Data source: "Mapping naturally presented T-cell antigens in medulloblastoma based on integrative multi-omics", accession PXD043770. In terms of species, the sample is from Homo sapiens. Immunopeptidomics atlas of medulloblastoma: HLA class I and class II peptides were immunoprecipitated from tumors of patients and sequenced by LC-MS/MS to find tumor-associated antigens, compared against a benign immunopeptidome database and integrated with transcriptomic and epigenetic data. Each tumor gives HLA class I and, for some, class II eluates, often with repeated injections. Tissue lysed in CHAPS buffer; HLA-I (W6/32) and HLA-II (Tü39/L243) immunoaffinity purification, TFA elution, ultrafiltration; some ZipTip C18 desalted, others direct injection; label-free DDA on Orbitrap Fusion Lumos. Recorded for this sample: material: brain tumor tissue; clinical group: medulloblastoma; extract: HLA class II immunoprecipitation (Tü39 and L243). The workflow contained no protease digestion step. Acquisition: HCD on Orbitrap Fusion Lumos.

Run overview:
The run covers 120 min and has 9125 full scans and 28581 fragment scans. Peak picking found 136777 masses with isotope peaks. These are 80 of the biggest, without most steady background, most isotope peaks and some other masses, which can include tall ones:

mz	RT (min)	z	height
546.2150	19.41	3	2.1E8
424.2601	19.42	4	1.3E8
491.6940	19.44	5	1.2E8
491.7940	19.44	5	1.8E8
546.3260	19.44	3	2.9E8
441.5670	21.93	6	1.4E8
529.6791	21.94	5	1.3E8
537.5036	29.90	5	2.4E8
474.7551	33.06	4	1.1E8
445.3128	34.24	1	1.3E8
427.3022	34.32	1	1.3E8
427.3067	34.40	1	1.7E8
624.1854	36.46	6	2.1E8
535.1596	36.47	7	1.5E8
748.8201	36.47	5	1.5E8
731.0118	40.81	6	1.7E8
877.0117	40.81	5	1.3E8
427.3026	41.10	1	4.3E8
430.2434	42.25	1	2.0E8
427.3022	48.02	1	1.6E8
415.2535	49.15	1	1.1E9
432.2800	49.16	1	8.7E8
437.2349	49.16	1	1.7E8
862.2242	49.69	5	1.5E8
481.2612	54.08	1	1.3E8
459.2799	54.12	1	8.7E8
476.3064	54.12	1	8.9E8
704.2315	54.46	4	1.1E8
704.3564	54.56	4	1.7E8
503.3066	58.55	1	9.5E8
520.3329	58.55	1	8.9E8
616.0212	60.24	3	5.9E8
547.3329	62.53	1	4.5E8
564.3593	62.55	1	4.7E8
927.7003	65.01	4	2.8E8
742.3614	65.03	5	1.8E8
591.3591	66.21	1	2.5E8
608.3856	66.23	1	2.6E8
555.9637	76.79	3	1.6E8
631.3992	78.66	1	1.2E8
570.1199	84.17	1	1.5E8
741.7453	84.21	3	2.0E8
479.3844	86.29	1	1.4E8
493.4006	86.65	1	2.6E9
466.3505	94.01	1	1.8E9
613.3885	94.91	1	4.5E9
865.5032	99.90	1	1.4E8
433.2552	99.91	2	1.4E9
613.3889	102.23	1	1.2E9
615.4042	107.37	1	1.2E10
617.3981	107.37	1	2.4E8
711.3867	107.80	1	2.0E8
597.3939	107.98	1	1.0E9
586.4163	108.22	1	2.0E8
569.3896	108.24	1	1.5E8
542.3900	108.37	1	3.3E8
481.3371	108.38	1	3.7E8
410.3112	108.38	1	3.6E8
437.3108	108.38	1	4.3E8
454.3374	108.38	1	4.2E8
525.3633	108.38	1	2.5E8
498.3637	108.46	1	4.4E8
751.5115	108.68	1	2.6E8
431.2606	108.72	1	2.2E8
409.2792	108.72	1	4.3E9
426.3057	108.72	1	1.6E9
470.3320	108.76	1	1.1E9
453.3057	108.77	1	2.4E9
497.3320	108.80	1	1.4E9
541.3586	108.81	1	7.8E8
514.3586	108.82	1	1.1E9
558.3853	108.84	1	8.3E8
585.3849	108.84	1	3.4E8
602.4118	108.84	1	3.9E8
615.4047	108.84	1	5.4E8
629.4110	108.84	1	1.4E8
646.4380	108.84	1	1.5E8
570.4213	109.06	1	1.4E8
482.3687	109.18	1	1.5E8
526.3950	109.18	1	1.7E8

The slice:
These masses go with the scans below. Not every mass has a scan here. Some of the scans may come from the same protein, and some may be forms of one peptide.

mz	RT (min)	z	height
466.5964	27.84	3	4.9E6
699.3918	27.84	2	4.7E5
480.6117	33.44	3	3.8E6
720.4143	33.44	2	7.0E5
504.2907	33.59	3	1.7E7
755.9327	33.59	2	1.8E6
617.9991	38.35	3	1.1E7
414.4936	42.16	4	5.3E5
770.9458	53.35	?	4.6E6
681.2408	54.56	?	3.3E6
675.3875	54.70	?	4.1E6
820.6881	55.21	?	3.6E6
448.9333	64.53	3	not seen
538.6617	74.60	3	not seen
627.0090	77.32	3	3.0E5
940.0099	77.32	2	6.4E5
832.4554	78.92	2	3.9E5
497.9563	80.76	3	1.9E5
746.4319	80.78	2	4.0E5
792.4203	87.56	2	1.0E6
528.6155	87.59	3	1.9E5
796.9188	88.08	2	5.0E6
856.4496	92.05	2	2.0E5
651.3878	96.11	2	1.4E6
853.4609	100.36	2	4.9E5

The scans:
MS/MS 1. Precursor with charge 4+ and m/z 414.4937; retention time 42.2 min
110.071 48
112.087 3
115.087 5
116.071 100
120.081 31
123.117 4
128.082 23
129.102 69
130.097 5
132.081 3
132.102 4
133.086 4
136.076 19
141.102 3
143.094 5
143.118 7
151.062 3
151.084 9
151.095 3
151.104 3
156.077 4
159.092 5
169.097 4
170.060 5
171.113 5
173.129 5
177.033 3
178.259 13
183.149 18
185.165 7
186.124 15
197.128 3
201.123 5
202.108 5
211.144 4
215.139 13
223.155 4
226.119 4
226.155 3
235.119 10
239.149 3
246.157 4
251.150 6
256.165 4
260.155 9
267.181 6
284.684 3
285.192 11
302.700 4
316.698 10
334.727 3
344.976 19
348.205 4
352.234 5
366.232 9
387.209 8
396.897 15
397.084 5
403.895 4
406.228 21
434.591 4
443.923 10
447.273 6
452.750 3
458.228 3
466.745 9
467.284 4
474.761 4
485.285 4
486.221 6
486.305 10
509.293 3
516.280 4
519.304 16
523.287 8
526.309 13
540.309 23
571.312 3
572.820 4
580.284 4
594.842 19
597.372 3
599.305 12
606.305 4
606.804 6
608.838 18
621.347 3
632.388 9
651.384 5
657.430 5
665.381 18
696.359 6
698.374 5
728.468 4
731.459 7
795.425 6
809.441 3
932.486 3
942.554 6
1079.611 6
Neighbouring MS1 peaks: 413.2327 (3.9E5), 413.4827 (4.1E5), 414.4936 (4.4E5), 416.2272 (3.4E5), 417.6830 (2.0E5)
Best candidate: GKVPHIVPNHHLPLP (firm)
Marked peaks:
110.07 → imm(H)
116.07 → y1
169.10 → b2-NH3
186.12 → b2
211.14 → y2-H2O
251.15 → b5-H2O^2
260.16 → b5^2
267.18 → b3-H2O
285.19 → b3
316.70 → b6^2
348.21 → int. PHI
366.23 → b7^2
406.23 → b11^3
443.92 → b12^3
447.27 → int. VPHI
486.22 → int. PNHH
519.30 → b5
540.31 → b10^2
599.31 → int. PNHHL
608.84 → b11^2
632.39 → b6
665.38 → b12^2
696.36 → int. PNHHLP
731.46 → b7
942.55 → b9
1079.61 → b10

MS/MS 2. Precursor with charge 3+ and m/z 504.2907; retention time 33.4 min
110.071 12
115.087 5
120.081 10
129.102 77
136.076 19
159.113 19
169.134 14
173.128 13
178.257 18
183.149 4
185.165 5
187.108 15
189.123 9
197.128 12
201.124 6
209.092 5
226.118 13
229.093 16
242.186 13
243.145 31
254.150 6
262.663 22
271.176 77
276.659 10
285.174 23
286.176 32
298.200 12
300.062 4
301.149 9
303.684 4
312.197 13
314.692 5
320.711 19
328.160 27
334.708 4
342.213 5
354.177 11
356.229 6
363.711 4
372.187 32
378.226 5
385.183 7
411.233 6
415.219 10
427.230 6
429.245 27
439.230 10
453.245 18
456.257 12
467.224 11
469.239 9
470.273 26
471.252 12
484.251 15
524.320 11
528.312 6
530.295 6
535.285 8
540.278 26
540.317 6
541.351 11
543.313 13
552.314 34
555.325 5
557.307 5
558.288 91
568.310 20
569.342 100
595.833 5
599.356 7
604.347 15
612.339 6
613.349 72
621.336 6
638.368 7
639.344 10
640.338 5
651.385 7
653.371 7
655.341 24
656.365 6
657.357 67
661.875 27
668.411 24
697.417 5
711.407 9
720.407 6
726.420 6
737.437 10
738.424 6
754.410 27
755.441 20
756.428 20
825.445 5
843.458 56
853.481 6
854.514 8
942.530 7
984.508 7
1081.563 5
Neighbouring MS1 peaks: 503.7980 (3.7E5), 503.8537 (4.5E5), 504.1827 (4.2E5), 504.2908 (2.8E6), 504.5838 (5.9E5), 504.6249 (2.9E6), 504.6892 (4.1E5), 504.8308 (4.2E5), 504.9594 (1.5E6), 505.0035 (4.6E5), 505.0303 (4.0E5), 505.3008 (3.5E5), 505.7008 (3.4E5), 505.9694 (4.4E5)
Best candidate: LKNNVVSVNKEPVA (firm)
Marked peaks:
159.11 → int. VS-CO
169.13 → int. PV-CO
187.11 → int. VS
189.12 → y2
197.13 → int. PV
229.09 → int. NN
242.19 → b2
243.15 → int. KN
276.66 → b5-NH3^2
285.17 → b5^2
286.18 → y3
301.15 → int. SVN
328.16 → int. NNV
334.71 → b6^2
342.21 → int. VNK
354.18 → int. NKE-H2O
356.23 → b3
372.19 → int. NKE
378.23 → b7^2
415.22 → y4
427.23 → int. NNVV
429.25 → int. SVNK
453.25 → b4-NH3
456.26 → int. KNNV
469.24 → int. NKEP
470.27 → b4
540.32 → b10-NH3^2
543.31 → y5
552.31 → b5-NH3
569.34 → b5
604.35 → b11-H2O^2
613.35 → b11^2
639.34 → y6-H2O
651.39 → b6-NH3
657.36 → y6
661.88 → b12^2
668.41 → b6
711.41 → b13^2
737.44 → b7-H2O
755.44 → b7
756.43 → y7
825.45 → y8-H2O
843.46 → y8
854.51 → b8
942.53 → y9

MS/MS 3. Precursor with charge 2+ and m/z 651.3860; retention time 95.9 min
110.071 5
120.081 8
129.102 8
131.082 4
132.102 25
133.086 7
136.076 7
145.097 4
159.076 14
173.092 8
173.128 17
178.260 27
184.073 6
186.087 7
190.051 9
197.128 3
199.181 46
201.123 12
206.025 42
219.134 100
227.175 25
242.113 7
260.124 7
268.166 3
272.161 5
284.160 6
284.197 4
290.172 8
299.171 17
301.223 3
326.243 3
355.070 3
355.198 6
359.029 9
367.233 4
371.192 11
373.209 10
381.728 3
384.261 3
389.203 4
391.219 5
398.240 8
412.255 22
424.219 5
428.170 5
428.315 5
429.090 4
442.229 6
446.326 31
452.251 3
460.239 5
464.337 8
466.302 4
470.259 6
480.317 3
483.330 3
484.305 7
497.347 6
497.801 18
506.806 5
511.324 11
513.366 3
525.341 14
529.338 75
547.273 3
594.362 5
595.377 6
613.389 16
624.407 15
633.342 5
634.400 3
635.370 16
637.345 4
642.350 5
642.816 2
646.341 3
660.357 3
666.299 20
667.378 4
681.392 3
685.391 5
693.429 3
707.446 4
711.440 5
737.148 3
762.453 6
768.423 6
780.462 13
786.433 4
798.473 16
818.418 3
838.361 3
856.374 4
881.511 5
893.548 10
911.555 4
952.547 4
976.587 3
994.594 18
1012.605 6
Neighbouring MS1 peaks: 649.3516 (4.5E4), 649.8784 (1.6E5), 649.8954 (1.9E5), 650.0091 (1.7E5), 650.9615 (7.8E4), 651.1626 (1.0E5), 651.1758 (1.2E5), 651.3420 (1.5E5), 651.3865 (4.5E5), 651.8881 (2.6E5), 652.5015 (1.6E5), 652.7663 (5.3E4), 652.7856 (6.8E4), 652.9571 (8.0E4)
Best candidate: LIGQIVSSITASL (firm)
Marked peaks:
132.10 → y1
199.18 → a2
201.12 → y2-H2O
219.13 → y2
227.18 → b2
242.11 → int. TAS-H2O
260.12 → int. TAS
272.16 → y3-H2O
284.20 → b3
290.17 → y3
299.17 → int. IGQ
373.21 → y4-H2O
384.26 → a4
389.20 → int. SSIT
391.22 → y4
398.24 → int. GQIV
412.26 → b4
497.35 → a5
525.34 → b5
624.41 → b6
660.36 → y7-H2O
693.43 → b7-H2O
711.44 → b7
780.46 → b8-H2O
798.47 → b8
893.55 → b9-H2O
911.56 → b9
994.59 → b10-H2O
1012.61 → b10

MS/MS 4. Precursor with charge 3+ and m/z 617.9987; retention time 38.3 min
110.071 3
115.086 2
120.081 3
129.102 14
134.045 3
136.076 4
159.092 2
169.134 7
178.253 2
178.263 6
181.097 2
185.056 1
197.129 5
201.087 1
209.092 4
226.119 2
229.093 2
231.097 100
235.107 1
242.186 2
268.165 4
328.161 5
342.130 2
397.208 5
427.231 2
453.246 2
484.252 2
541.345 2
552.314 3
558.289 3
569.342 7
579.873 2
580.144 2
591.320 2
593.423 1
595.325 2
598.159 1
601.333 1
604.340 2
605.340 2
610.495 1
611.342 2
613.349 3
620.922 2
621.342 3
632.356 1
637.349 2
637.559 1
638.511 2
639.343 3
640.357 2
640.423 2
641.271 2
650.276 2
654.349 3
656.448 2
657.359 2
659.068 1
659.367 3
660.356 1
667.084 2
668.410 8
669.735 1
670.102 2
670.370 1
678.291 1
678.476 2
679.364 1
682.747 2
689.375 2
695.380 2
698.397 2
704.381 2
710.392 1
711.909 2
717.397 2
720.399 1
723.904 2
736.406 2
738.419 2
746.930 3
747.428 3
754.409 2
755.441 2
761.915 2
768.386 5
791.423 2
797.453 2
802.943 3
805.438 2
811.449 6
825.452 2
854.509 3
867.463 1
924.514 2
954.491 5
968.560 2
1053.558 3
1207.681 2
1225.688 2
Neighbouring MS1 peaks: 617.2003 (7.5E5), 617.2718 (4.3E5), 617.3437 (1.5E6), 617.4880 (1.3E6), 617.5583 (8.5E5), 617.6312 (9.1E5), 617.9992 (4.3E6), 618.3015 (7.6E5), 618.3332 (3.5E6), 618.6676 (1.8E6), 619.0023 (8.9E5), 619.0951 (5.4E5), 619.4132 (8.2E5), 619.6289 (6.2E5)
Compared with scan 2, the neutral mass is about 341.12 Da heavier. The peaks in common include scan 2's b2, b5, b6, b7, b8 and b11^2.
Best candidate: LKNNVVSVNKEPVAEPD (firm)
Marked peaks:
134.05 → y1
169.13 → int. PV-CO
197.13 → int. PV
201.09 → int. AE
229.09 → int. NN
231.10 → y2
242.19 → b2
268.17 → int. PVA
328.16 → int. NNV
342.13 → y3-H2O
397.21 → int. EPVA
427.23 → int. NNVV
453.25 → b4-NH3
541.35 → a5
552.31 → b5-NH3
569.34 → b5
604.34 → b11-H2O^2
613.35 → b11^2
668.41 → b6
738.42 → b7-NH3
746.93 → b14^2
747.43 → b14^2 iso1
755.44 → b7
802.94 → b15-NH3^2
811.45 → b15^2
854.51 → b8
968.56 → b9
1207.68 → b11-H2O
1225.69 → b11

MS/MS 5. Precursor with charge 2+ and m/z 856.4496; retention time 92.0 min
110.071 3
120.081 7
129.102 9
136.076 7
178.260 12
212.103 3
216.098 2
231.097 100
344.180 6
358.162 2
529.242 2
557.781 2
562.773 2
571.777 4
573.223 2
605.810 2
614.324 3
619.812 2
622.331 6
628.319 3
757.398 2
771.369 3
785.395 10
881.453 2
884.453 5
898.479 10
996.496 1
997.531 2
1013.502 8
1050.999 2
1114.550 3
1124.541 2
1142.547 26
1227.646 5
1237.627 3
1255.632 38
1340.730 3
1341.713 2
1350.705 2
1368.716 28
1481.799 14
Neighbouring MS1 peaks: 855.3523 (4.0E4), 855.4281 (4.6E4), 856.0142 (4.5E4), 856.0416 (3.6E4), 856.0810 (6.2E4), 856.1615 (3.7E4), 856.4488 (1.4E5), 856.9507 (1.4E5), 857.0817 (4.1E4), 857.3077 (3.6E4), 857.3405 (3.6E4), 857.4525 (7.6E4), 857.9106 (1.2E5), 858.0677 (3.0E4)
Best candidate: TNGVIHYIDELLIPD (firm)
Marked peaks:
110.07 → imm(H)
136.08 → imm(Y)
216.10 → b2
231.10 → y2
344.18 → y3
358.16 → int. IDE
529.24 → int. HYID
562.77 → b10-H2O^2
571.78 → b10^2
619.81 → b11-NH3^2
622.33 → b6
628.32 → b11^2
757.40 → a7
785.40 → b7
881.45 → b8-NH3
898.48 → b8
1013.50 → b9
1114.55 → a10
1124.54 → b10-H2O
1142.55 → b10
1237.63 → b11-H2O
1255.63 → b11
1350.71 → b12-H2O
1368.72 → b12
1481.80 → b13

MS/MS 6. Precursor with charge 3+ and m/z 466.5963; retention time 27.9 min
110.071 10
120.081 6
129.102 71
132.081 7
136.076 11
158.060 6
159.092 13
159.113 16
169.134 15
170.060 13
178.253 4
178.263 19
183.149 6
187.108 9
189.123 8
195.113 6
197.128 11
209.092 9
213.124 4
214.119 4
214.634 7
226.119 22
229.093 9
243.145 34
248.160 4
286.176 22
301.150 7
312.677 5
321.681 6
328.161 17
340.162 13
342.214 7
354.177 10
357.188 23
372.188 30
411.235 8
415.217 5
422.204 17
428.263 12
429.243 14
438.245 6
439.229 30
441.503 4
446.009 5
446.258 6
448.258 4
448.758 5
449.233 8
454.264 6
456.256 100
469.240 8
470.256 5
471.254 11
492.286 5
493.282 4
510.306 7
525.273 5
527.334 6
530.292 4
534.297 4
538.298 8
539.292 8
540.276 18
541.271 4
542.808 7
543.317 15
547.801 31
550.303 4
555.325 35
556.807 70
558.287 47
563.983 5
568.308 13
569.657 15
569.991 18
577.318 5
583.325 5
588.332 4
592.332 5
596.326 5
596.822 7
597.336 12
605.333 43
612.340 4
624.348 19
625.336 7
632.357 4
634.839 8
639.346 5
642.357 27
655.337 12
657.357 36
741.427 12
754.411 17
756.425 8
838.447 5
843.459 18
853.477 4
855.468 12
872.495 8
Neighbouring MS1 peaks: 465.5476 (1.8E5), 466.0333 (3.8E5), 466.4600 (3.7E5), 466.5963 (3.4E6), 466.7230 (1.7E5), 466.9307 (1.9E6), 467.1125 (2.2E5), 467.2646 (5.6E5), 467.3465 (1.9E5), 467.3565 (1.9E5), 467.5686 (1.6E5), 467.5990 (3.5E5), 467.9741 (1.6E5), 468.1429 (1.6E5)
Relative to scan 2, this peptide measures about 113.08 Da lighter. The peaks in common include scan 2's y2, y3, y4, y5, y6, y7 and y8. Moved by the same mass: scan 2's b3 to 243.15 (b2 here), b4 to 357.19 (b3 here), b5 to 456.26 (b4 here), b6 to 555.33 (b5 here), b7 to 642.36 (b6 here).
Best candidate: KNNVVSVNKEPVA (firm)
Marked peaks:
159.11 → int. VS-CO
169.13 → int. PV-CO
187.11 → int. VS
189.12 → y2
197.13 → int. PV
214.12 → int. NV
226.12 → b2-NH3
229.09 → int. NN
243.15 → b2
286.18 → y3
301.15 → int. SVN
312.68 → b6-H2O^2
321.68 → b6^2
328.16 → int. NNV
340.16 → b3-NH3
342.21 → int. VNK
354.18 → int. NKE-H2O
357.19 → b3
372.19 → int. NKE
415.22 → y4
428.26 → a4
429.24 → int. SVNK
438.25 → b4-H2O
439.23 → b4-NH3
454.26 → int. KEPV
456.26 → b4
469.24 → int. NKEP
471.25 → int. VNKE
492.29 → b9^2
527.33 → a5
538.30 → b5-NH3
543.32 → y5
547.80 → b10-H2O^2
555.33 → b5
556.81 → b10^2
596.33 → b11-H2O^2
596.82 → b11-NH3^2
605.33 → b11^2
624.35 → b6-H2O
625.34 → b6-NH3
639.35 → y6-H2O
642.36 → b6
657.36 → y6
741.43 → b7
756.43 → y7
838.45 → b8-NH3
843.46 → y8
855.47 → b8

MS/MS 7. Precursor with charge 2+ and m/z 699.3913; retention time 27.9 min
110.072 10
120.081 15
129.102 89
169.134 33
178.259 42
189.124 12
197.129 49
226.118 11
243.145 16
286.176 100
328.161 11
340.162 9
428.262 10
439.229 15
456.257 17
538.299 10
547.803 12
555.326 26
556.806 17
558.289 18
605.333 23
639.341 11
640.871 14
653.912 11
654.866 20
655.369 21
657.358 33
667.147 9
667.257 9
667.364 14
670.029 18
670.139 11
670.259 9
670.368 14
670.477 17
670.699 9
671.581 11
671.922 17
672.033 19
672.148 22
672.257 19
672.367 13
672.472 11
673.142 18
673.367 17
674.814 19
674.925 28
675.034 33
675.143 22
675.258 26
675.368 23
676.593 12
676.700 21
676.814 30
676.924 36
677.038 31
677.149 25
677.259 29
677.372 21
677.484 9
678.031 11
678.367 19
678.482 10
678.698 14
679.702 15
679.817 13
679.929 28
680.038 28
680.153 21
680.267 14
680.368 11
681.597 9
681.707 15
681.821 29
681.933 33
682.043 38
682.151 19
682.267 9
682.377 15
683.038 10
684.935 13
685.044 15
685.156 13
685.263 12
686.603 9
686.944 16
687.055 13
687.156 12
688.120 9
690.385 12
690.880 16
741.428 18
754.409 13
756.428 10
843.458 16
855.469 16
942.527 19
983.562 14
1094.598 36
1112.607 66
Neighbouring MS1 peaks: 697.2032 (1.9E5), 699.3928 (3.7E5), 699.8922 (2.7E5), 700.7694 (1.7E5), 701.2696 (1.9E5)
Same neutral mass as scan 6, at another charge and at about the same time. Recurring here: scan 6's b8, b10^2, b11^2, y2, y3, y6, y7 and y8.
Best candidate: KNNVVSVNKEPVA (firm)
Marked peaks:
189.12 → y2
226.12 → b2-NH3
243.15 → b2
286.18 → y3
328.16 → int. NNV
340.16 → b3-NH3
428.26 → a4
439.23 → b4-NH3
456.26 → b4
538.30 → b5-NH3
547.80 → b10-H2O^2
555.33 → b5
556.81 → b10^2
605.33 → b11^2
639.34 → y6-H2O
654.87 → b12^2
655.37 → b12^2 iso1
657.36 → y6
690.39 → parent-H2O^2
690.88 → parent-NH3^2
741.43 → b7
756.43 → y7
843.46 → y8
855.47 → b8
942.53 → y9
983.56 → b9
1094.60 → b10-H2O
1112.61 → b10

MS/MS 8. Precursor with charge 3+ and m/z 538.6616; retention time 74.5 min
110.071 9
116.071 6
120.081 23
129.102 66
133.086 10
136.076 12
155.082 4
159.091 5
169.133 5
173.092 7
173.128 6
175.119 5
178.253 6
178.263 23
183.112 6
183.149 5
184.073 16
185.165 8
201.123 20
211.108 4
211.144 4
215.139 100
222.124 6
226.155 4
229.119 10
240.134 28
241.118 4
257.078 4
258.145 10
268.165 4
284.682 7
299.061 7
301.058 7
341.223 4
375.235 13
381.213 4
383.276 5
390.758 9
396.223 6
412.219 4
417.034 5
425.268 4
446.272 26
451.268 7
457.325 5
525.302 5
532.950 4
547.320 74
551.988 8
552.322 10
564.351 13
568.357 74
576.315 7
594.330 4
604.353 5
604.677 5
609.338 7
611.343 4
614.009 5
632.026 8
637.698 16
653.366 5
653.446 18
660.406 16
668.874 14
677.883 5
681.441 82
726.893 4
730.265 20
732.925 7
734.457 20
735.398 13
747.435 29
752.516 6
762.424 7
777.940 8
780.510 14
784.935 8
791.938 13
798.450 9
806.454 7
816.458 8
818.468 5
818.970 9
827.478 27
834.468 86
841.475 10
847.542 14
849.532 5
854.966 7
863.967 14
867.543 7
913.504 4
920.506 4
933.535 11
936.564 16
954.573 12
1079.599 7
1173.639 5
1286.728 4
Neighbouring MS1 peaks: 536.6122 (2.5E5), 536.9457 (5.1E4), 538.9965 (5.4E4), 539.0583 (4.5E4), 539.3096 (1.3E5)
Best candidate: RLIGQIVSSITASLR (firm)
Marked peaks:
175.12 → y1
284.68 → b5^2
341.22 → b6^2
375.24 → y3
383.28 → b3
390.76 → b7^2
425.27 → b8-H2O^2
446.27 → y4
547.32 → y5
568.36 → b5
653.45 → a6
660.41 → y6
681.44 → b6
747.44 → y7
752.52 → a7
780.51 → b7
816.46 → y8-H2O
834.47 → y8
849.53 → b8-H2O
867.54 → b8
933.54 → y9
936.56 → b9-H2O
954.57 → b9

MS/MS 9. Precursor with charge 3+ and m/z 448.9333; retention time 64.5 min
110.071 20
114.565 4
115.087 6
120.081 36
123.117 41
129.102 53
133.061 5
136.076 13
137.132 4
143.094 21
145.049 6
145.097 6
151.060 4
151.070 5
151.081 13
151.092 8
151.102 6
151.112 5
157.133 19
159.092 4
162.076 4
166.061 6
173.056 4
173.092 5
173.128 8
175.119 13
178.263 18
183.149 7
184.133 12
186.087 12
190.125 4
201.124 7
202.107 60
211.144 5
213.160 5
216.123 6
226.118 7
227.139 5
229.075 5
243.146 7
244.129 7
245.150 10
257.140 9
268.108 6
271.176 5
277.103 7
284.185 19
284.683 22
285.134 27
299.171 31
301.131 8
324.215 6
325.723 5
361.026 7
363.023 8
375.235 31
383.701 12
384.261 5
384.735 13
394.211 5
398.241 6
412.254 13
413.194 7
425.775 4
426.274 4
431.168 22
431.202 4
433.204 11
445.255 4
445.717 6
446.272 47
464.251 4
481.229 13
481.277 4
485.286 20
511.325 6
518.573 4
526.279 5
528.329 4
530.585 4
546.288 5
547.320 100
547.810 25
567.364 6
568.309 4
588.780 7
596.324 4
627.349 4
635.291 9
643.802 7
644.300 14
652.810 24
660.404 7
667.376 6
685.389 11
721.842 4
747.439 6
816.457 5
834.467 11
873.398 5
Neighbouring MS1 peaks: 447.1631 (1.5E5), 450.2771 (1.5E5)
Against scan 8, this peptide measures about 269.18 Da lighter. Recurring here: that scan's y1, y3, y4, y5, y6, y7 and y8. Moved by the same mass: that scan's b5 to 299.17 (b3 here), b6 to 412.25 (b4 here), b7 to 511.33 (b5 here), b9 to 685.39 (b7 here).
Best candidate: IGQIVSSITASLR (firm)
Marked peaks:
175.12 → y1
271.18 → a3
299.17 → b3
375.24 → y3
384.26 → a4
398.24 → int. GQIV
412.25 → b4
446.27 → y4
511.33 → b5
547.32 → y5
660.40 → y6
667.38 → b7-H2O
685.39 → b7
747.44 → y7
816.46 → y8-H2O
834.47 → y8

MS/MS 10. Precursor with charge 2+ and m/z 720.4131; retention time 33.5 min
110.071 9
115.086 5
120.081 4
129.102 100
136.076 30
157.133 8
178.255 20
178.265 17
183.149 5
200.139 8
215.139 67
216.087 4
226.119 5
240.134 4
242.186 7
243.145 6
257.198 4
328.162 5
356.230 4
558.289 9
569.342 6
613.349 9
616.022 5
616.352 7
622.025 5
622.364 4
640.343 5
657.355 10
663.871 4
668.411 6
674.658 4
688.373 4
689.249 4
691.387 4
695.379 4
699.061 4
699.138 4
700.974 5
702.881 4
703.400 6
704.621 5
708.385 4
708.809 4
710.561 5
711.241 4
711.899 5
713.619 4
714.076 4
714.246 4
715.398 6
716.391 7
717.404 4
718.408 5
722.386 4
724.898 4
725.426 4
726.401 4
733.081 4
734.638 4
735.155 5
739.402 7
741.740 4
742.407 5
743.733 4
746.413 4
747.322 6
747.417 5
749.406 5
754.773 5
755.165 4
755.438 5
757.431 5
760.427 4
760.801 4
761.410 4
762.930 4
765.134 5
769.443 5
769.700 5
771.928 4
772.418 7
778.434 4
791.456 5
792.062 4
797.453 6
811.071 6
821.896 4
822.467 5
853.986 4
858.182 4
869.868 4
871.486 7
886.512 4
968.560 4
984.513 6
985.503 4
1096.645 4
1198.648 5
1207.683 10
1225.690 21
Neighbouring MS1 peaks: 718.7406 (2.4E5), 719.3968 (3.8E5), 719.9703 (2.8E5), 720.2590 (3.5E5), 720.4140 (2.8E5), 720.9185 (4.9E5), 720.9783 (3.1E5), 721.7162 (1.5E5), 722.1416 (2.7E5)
Relative to scan 2, this peptide measures about 71.04 Da lighter. Shared peaks include that scan's b2, b3, b5, b6, b7 and b11^2. Moved by the same mass: that scan's y3 to 215.14 (y2 here), y8 to 772.42 (y7 here), y9 to 871.49 (y8 here).
Best candidate: LKNNVVSVNKEPV (firm)
Marked peaks:
215.14 → y2
242.19 → b2
328.16 → int. NNV
356.23 → b3
569.34 → b5
613.35 → b11^2
663.87 → y12^2
668.41 → b6
711.90 → parent-NH3^2
755.44 → b7
772.42 → y7
871.49 → y8
968.56 → b9
1096.65 → b10
1198.65 → y11
1207.68 → b11-H2O
1225.69 → b11

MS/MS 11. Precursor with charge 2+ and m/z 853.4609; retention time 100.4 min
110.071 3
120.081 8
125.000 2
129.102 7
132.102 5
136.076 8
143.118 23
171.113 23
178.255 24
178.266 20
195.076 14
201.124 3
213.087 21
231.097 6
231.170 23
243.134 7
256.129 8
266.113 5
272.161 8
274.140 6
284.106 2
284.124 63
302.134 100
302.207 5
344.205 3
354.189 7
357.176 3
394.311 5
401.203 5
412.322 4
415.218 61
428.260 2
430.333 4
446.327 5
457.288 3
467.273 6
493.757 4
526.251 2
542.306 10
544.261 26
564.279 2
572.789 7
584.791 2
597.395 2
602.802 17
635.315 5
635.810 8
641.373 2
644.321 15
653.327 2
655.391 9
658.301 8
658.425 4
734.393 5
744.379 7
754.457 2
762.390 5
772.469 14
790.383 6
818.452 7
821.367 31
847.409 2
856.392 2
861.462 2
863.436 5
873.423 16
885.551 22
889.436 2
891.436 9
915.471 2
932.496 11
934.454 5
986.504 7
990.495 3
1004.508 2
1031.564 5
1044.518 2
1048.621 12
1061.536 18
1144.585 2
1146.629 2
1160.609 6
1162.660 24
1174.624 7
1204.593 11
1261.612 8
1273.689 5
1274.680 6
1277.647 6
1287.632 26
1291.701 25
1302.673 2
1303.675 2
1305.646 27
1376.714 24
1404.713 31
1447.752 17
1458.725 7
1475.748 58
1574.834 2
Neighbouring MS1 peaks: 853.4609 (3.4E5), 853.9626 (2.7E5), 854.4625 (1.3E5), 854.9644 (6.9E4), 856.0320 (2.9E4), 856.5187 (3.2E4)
Best candidate: [Acetyl]-TSALENYINRTVAVI (firm)
Marked peaks:
132.10 → y1
136.08 → imm(Y)
143.12 → int. VA-CO
171.11 → int. VA
201.12 → int. TV
213.09 → b2-H2O
231.10 → b2
231.17 → y2
243.13 → int. LE
272.16 → int. SAL
274.14 → a3
284.12 → b3-H2O
302.13 → b3
302.21 → y3
357.18 → int. LEN
401.20 → int. SALE
415.22 → b4
428.26 → int. RTVA
526.25 → b5-H2O
544.26 → b5
602.80 → b10^2
644.32 → b11-H2O^2
653.33 → b11^2
658.30 → b6
658.43 → y6
754.46 → y7-H2O
772.47 → y7
821.37 → b7
885.55 → y8
934.45 → b8
1048.62 → y9
1162.66 → y10
1204.59 → b10
1273.69 → y11-H2O
1274.68 → y11-NH3
1277.65 → a11
1287.63 → b11-H2O
1291.70 → y11
1305.65 → b11
1376.71 → a12
1404.71 → b12
1447.75 → a13
1458.73 → b13-NH3
1475.75 → b13

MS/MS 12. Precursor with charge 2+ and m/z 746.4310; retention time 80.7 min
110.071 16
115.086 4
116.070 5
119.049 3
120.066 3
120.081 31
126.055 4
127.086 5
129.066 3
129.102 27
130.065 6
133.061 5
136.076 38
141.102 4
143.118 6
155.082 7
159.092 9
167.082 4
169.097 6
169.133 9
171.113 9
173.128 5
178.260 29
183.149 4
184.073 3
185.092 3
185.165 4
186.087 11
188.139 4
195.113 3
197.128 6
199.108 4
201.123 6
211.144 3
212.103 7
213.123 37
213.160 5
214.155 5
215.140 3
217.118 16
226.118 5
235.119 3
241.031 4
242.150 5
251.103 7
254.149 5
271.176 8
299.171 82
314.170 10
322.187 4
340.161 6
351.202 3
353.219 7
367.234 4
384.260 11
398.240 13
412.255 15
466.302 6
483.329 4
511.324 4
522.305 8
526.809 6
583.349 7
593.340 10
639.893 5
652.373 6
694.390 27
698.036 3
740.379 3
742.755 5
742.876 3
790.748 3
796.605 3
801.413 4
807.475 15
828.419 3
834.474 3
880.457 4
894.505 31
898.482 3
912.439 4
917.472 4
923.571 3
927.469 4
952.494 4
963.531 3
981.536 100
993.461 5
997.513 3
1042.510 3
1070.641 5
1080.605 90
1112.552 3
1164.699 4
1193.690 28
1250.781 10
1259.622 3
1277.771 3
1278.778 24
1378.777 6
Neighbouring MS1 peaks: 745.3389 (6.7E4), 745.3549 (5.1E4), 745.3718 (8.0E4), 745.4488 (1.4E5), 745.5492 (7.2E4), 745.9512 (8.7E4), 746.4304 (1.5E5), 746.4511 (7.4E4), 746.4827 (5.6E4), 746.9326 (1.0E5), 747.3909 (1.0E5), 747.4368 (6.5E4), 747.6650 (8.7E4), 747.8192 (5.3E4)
Compared with scan 9, this peptide measures about 147.07 Da heavier. The peaks in common include scan 9's b3, b4 and b5. Shifted by that mass: that scan's y1 to 322.19 (y2 here), y3 to 522.31 (y4 here), y4 to 593.34 (y5 here), y5 to 694.39 (y6 here), y6 to 807.48 (y7 here).
Best candidate: IGQIVSSITASLRF (firm)
Marked peaks:
120.08 → imm(F)
143.12 → a2
171.11 → b2
173.13 → int. SI-CO
185.17 → int. IV-CO
186.09 → int. GQ
197.13 → int. IT-H2O
201.12 → int. SI
213.16 → int. IV
214.16 → int. QI-CO
215.14 → int. IT
242.15 → int. QI
271.18 → a3
299.17 → b3
322.19 → y2
384.26 → a4
398.24 → int. GQIV
412.26 → b4
483.33 → a5
511.32 → b5
522.31 → y4
593.34 → y5
652.37 → y12-H2O^2
694.39 → y6
807.48 → y7
894.51 → y8
963.53 → y9-H2O
981.54 → y9
1080.61 → y10
1193.69 → y11
1378.78 → y13

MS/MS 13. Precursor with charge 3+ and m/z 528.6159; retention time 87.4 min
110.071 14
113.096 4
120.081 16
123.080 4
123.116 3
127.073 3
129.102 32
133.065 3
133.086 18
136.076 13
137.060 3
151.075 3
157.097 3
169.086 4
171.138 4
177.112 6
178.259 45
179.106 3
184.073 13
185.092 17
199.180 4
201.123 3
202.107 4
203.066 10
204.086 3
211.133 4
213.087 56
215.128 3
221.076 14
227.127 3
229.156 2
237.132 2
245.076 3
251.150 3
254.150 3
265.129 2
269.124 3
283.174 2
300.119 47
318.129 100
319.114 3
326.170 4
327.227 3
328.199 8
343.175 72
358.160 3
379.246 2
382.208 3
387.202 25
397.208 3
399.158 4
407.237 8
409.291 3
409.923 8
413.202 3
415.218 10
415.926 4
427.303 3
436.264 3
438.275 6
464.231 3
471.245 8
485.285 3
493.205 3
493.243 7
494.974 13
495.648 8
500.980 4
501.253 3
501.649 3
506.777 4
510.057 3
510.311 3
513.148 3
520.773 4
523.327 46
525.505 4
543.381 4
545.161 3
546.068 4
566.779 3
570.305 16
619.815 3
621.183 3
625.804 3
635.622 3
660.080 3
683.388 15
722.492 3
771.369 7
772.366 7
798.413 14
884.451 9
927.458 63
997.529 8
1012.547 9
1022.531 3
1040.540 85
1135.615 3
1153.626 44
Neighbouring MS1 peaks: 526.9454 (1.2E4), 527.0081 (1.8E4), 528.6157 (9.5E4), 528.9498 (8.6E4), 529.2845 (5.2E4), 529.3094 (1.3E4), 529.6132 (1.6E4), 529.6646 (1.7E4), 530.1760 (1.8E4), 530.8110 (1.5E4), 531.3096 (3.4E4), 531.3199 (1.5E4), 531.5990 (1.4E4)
Best candidate: GVIHYIDELLIPDS (firm)
Marked peaks:
110.07 → imm(H)
129.10 → a2
136.08 → imm(Y)
157.10 → b2
185.09 → int. PD-CO
203.07 → y2-H2O
213.09 → int. PD
221.08 → y2
245.08 → int. DE
251.15 → int. IH
300.12 → y3-H2O
318.13 → y3
326.17 → int. IPD
358.16 → int. IDE
379.25 → a4
407.24 → b4
413.20 → y4-H2O
464.23 → b8^2
471.25 → int. IDEL
520.77 → b9^2
570.31 → b5
683.39 → b6
798.41 → b7
927.46 → b8
1012.55 → a9
1022.53 → b9-H2O
1040.54 → b9
1135.62 → b10-H2O
1153.63 → b10

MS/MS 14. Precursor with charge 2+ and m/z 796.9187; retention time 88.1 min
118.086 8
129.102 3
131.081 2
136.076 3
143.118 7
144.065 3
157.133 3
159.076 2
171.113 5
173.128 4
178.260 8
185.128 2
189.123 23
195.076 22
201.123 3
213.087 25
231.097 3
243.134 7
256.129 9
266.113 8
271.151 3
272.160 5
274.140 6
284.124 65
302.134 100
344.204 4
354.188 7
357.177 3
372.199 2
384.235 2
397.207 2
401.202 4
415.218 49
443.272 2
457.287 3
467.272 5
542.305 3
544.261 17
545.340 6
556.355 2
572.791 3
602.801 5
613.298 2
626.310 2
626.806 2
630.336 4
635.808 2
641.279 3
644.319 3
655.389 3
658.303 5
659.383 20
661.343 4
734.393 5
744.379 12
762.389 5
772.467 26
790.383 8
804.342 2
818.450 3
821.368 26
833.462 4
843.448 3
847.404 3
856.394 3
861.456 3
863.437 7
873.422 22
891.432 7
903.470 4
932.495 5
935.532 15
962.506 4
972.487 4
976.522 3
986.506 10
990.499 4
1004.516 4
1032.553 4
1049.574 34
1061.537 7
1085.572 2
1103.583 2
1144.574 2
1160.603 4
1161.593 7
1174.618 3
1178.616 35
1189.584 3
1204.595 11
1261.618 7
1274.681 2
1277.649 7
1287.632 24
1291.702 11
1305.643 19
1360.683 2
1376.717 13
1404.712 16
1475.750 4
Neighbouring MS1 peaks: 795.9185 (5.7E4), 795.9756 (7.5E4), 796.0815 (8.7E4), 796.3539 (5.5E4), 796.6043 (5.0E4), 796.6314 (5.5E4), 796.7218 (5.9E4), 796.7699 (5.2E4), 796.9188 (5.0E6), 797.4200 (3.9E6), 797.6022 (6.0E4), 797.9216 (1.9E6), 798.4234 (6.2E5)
Compared with scan 11, this peptide measures about 113.08 Da lighter. Shared peaks include that scan's b5, b6, b7, b10, b10^2, b11, b12 and b13. Shifted by that mass: scan 11's y2 to 118.09 (y1 here), y3 to 189.12 (y2 here), y6 to 545.34 (y5 here), y7 to 659.38 (y6 here), y8 to 772.47 (y7 here).
Best candidate: [Acetyl]-TSALENYINRTVAV (firm)
Marked peaks:
118.09 → y1
131.08 → int. SA-CO
136.08 → imm(Y)
144.07 → b1
157.13 → int. AL-CO
159.08 → int. SA
171.11 → y2-H2O
173.13 → int. TV-CO
185.13 → int. AL
189.12 → y2
201.12 → int. TV
213.09 → b2-H2O
231.10 → b2
243.13 → int. LE
271.15 → int. NR
272.16 → int. SAL
274.14 → a3
284.12 → b3-H2O
302.13 → b3
354.19 → int. NRT-H2O
357.18 → int. LEN
372.20 → int. NRT
384.24 → int. INR
397.21 → b4-H2O
401.20 → int. SALE
415.22 → b4
544.26 → b5
545.34 → y5
602.80 → b10^2
641.28 → b6-NH3
644.32 → b11-H2O^2
658.30 → b6
659.38 → y6
772.47 → y7
804.34 → b7-NH3
821.37 → b7
935.53 → y8
1032.55 → y9-NH3
1049.57 → y9
1160.60 → y10-H2O
1161.59 → y10-NH3
1178.62 → y10
1204.60 → b10
1274.68 → y11-NH3
1277.65 → a11
1287.63 → b11-H2O
1291.70 → y11
1305.64 → b11
1376.72 → a12
1404.71 → b12
1475.75 → b13

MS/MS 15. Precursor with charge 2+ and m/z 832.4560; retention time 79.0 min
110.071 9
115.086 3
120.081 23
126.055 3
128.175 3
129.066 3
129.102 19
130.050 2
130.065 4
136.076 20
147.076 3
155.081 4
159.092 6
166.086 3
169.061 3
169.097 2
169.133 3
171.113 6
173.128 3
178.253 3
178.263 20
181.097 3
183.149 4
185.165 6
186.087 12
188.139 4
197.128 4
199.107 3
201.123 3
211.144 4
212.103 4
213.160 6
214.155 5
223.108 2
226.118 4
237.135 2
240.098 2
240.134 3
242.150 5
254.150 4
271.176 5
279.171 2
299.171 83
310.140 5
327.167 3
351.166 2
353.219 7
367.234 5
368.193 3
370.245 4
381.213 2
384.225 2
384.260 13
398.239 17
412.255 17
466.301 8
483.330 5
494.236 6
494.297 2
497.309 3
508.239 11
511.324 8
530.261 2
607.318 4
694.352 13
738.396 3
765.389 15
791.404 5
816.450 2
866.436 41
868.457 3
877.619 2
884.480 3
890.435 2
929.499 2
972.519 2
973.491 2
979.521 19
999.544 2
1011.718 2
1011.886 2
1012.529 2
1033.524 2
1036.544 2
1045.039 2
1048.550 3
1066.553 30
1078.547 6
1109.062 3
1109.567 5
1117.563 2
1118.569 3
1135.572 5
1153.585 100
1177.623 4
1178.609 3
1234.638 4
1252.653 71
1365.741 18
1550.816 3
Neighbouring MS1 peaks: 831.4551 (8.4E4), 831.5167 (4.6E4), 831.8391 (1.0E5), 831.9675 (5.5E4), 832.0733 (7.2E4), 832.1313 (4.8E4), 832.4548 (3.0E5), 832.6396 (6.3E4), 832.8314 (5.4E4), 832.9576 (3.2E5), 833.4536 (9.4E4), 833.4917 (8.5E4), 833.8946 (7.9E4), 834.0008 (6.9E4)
Compared with scan 12, the neutral mass is about 172.05 Da heavier. Shared peaks include scan 12's b2, b3, b4 and b5. Shifted by that mass: scan 12's y2 to 494.24 (y4 here), y4 to 694.35 (y6 here), y5 to 765.39 (y7 here), y6 to 866.44 (y8 here), y7 to 979.52 (y9 here).
Best candidate: IGQIVSSITASLRFDG (firm)
Marked peaks:
120.08 → imm(F)
171.11 → b2
173.13 → int. SI-CO
185.17 → int. IV-CO
186.09 → int. GQ
201.12 → int. SI
213.16 → int. IV
214.16 → int. QI-CO
242.15 → int. QI
271.18 → a3
299.17 → b3
384.26 → a4
398.24 → int. GQIV
412.26 → b4
483.33 → a5
494.24 → y4
494.30 → b5-NH3
511.32 → b5
607.32 → y5
694.35 → y6
738.40 → y14-H2O^2
765.39 → y7
866.44 → y8
979.52 → y9
1048.55 → y10-H2O
1066.55 → y10
1135.57 → y11-H2O
1153.59 → y11
1234.64 → y12-H2O
1252.65 → y12
1365.74 → y13
1550.82 → y15

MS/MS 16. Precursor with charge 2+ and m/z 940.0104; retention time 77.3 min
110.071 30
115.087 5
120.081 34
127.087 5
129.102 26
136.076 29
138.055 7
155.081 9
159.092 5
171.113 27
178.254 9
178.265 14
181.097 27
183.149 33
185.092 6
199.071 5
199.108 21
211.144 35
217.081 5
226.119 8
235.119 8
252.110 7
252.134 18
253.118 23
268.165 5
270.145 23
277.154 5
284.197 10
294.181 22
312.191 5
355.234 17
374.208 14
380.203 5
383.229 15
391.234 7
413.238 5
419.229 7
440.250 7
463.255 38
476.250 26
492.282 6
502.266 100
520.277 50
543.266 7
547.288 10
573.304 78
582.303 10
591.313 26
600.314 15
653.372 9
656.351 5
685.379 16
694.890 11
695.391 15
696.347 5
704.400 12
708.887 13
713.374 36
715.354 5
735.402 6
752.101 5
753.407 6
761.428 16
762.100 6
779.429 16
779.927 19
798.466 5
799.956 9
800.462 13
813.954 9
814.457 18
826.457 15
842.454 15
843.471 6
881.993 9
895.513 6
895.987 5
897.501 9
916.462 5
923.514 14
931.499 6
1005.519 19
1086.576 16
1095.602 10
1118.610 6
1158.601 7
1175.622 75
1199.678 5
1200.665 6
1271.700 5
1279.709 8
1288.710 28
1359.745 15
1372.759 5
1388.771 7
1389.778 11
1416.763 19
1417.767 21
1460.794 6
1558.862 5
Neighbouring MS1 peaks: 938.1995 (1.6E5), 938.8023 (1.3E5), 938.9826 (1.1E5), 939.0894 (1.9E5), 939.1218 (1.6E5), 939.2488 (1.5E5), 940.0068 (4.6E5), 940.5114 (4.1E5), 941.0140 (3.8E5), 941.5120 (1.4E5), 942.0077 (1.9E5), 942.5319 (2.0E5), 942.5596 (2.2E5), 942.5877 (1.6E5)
Best candidate: [Gln->pyro-Glu]-QPLPTAIGLYKNHPLYA (firm)
Marked peaks:
110.07 → imm(H)
136.08 → imm(Y)
171.11 → int. IG
181.10 → a2
183.15 → int. PL-CO
199.11 → int. PT
211.14 → int. PL
235.12 → int. HP
252.11 → int. NH
252.13 → int. PTA-H2O
253.12 → y2
270.15 → int. PTA
277.15 → int. LY
284.20 → int. IGL
294.18 → a3
312.19 → int. LPT
355.23 → int. AIGL
374.21 → int. PLY
380.20 → int. KNH
383.23 → int. LPTA
391.23 → a4
419.23 → b4
440.25 → int. PTAIG
463.26 → y4
492.28 → a5
502.27 → b5-H2O
520.28 → b5
543.27 → int. YKNH
573.30 → b6-H2O
591.31 → b6
600.31 → y5
704.40 → b7
708.89 → b13^2
761.43 → b8
779.43 → y14^2
779.93 → y14^2 iso1
813.95 → b15^2
842.45 → y7
931.50 → parent-NH3^2
1005.52 → y8
1118.61 → y9
1158.60 → y10-NH3
1175.62 → y10
1279.71 → b12
1288.71 → y11
1359.75 → y12
1388.77 → a13
1389.78 → a13 iso1
1416.76 → b13
1417.77 → b13 iso1
1460.79 → y13

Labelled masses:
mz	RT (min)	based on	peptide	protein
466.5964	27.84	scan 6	KNNVVSVNKEPVA	TGFBI
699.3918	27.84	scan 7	KNNVVSVNKEPVA	TGFBI
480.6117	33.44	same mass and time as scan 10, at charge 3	LKNNVVSVNKEPV	TGFBI
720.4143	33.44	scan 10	LKNNVVSVNKEPV	TGFBI
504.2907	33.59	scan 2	LKNNVVSVNKEPVA	TGFBI
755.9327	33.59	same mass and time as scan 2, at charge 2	LKNNVVSVNKEPVA	TGFBI
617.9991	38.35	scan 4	LKNNVVSVNKEPVAEPD	TGFBI
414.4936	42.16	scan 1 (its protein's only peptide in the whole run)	GKVPHIVPNHHLPLP	CPXM1 (rests on one peptide)
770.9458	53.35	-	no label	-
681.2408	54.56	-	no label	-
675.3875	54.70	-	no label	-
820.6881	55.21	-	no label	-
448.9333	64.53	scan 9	IGQIVSSITASLR	TUBA1A (or a close relative)
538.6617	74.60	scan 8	RLIGQIVSSITASLR	TUBA1A (or a close relative)
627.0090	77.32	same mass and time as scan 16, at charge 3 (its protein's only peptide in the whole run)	[Gln->pyro-Glu]-QPLPTAIGLYKNHPLYA	XPC (rests on one peptide)
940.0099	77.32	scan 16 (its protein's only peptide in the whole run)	[Gln->pyro-Glu]-QPLPTAIGLYKNHPLYA	XPC (rests on one peptide)
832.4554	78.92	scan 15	IGQIVSSITASLRFDG	TUBA1A (or a close relative)
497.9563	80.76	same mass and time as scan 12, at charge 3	IGQIVSSITASLRF	TUBA1A (or a close relative)
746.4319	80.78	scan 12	IGQIVSSITASLRF	TUBA1A (or a close relative)
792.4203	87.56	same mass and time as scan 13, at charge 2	GVIHYIDELLIPDS	TGFBI
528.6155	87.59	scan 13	GVIHYIDELLIPDS	TGFBI
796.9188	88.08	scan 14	[Acetyl]-TSALENYINRTVAV	LSM8
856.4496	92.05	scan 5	TNGVIHYIDELLIPD	TGFBI
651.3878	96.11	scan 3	LIGQIVSSITASL	TUBA1A (or a close relative)
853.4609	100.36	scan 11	[Acetyl]-TSALENYINRTVAVI	LSM8

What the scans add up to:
- Scans 2, 4, 5, 6, 7, 10 and 13: 6 peptides of Transforming growth factor-beta-induced protein ig-h3 (TGFBI, Q15582). These scans cover residues 360-375 and 601-617 of its 683 residues.
- Scans 3, 8, 9, 12 and 15: 5 peptides of Tubulin alpha-1A chain (TUBA1A, Q71U36). These scans cover residues 229-246 of its 451 residues. Each could also come from a close relative.
- Scans 11 and 14: 2 peptides of U6 snRNA-associated Sm-like protein LSm8 (LSM8, O95777). These scans cover residues 2-16 of its 96 residues.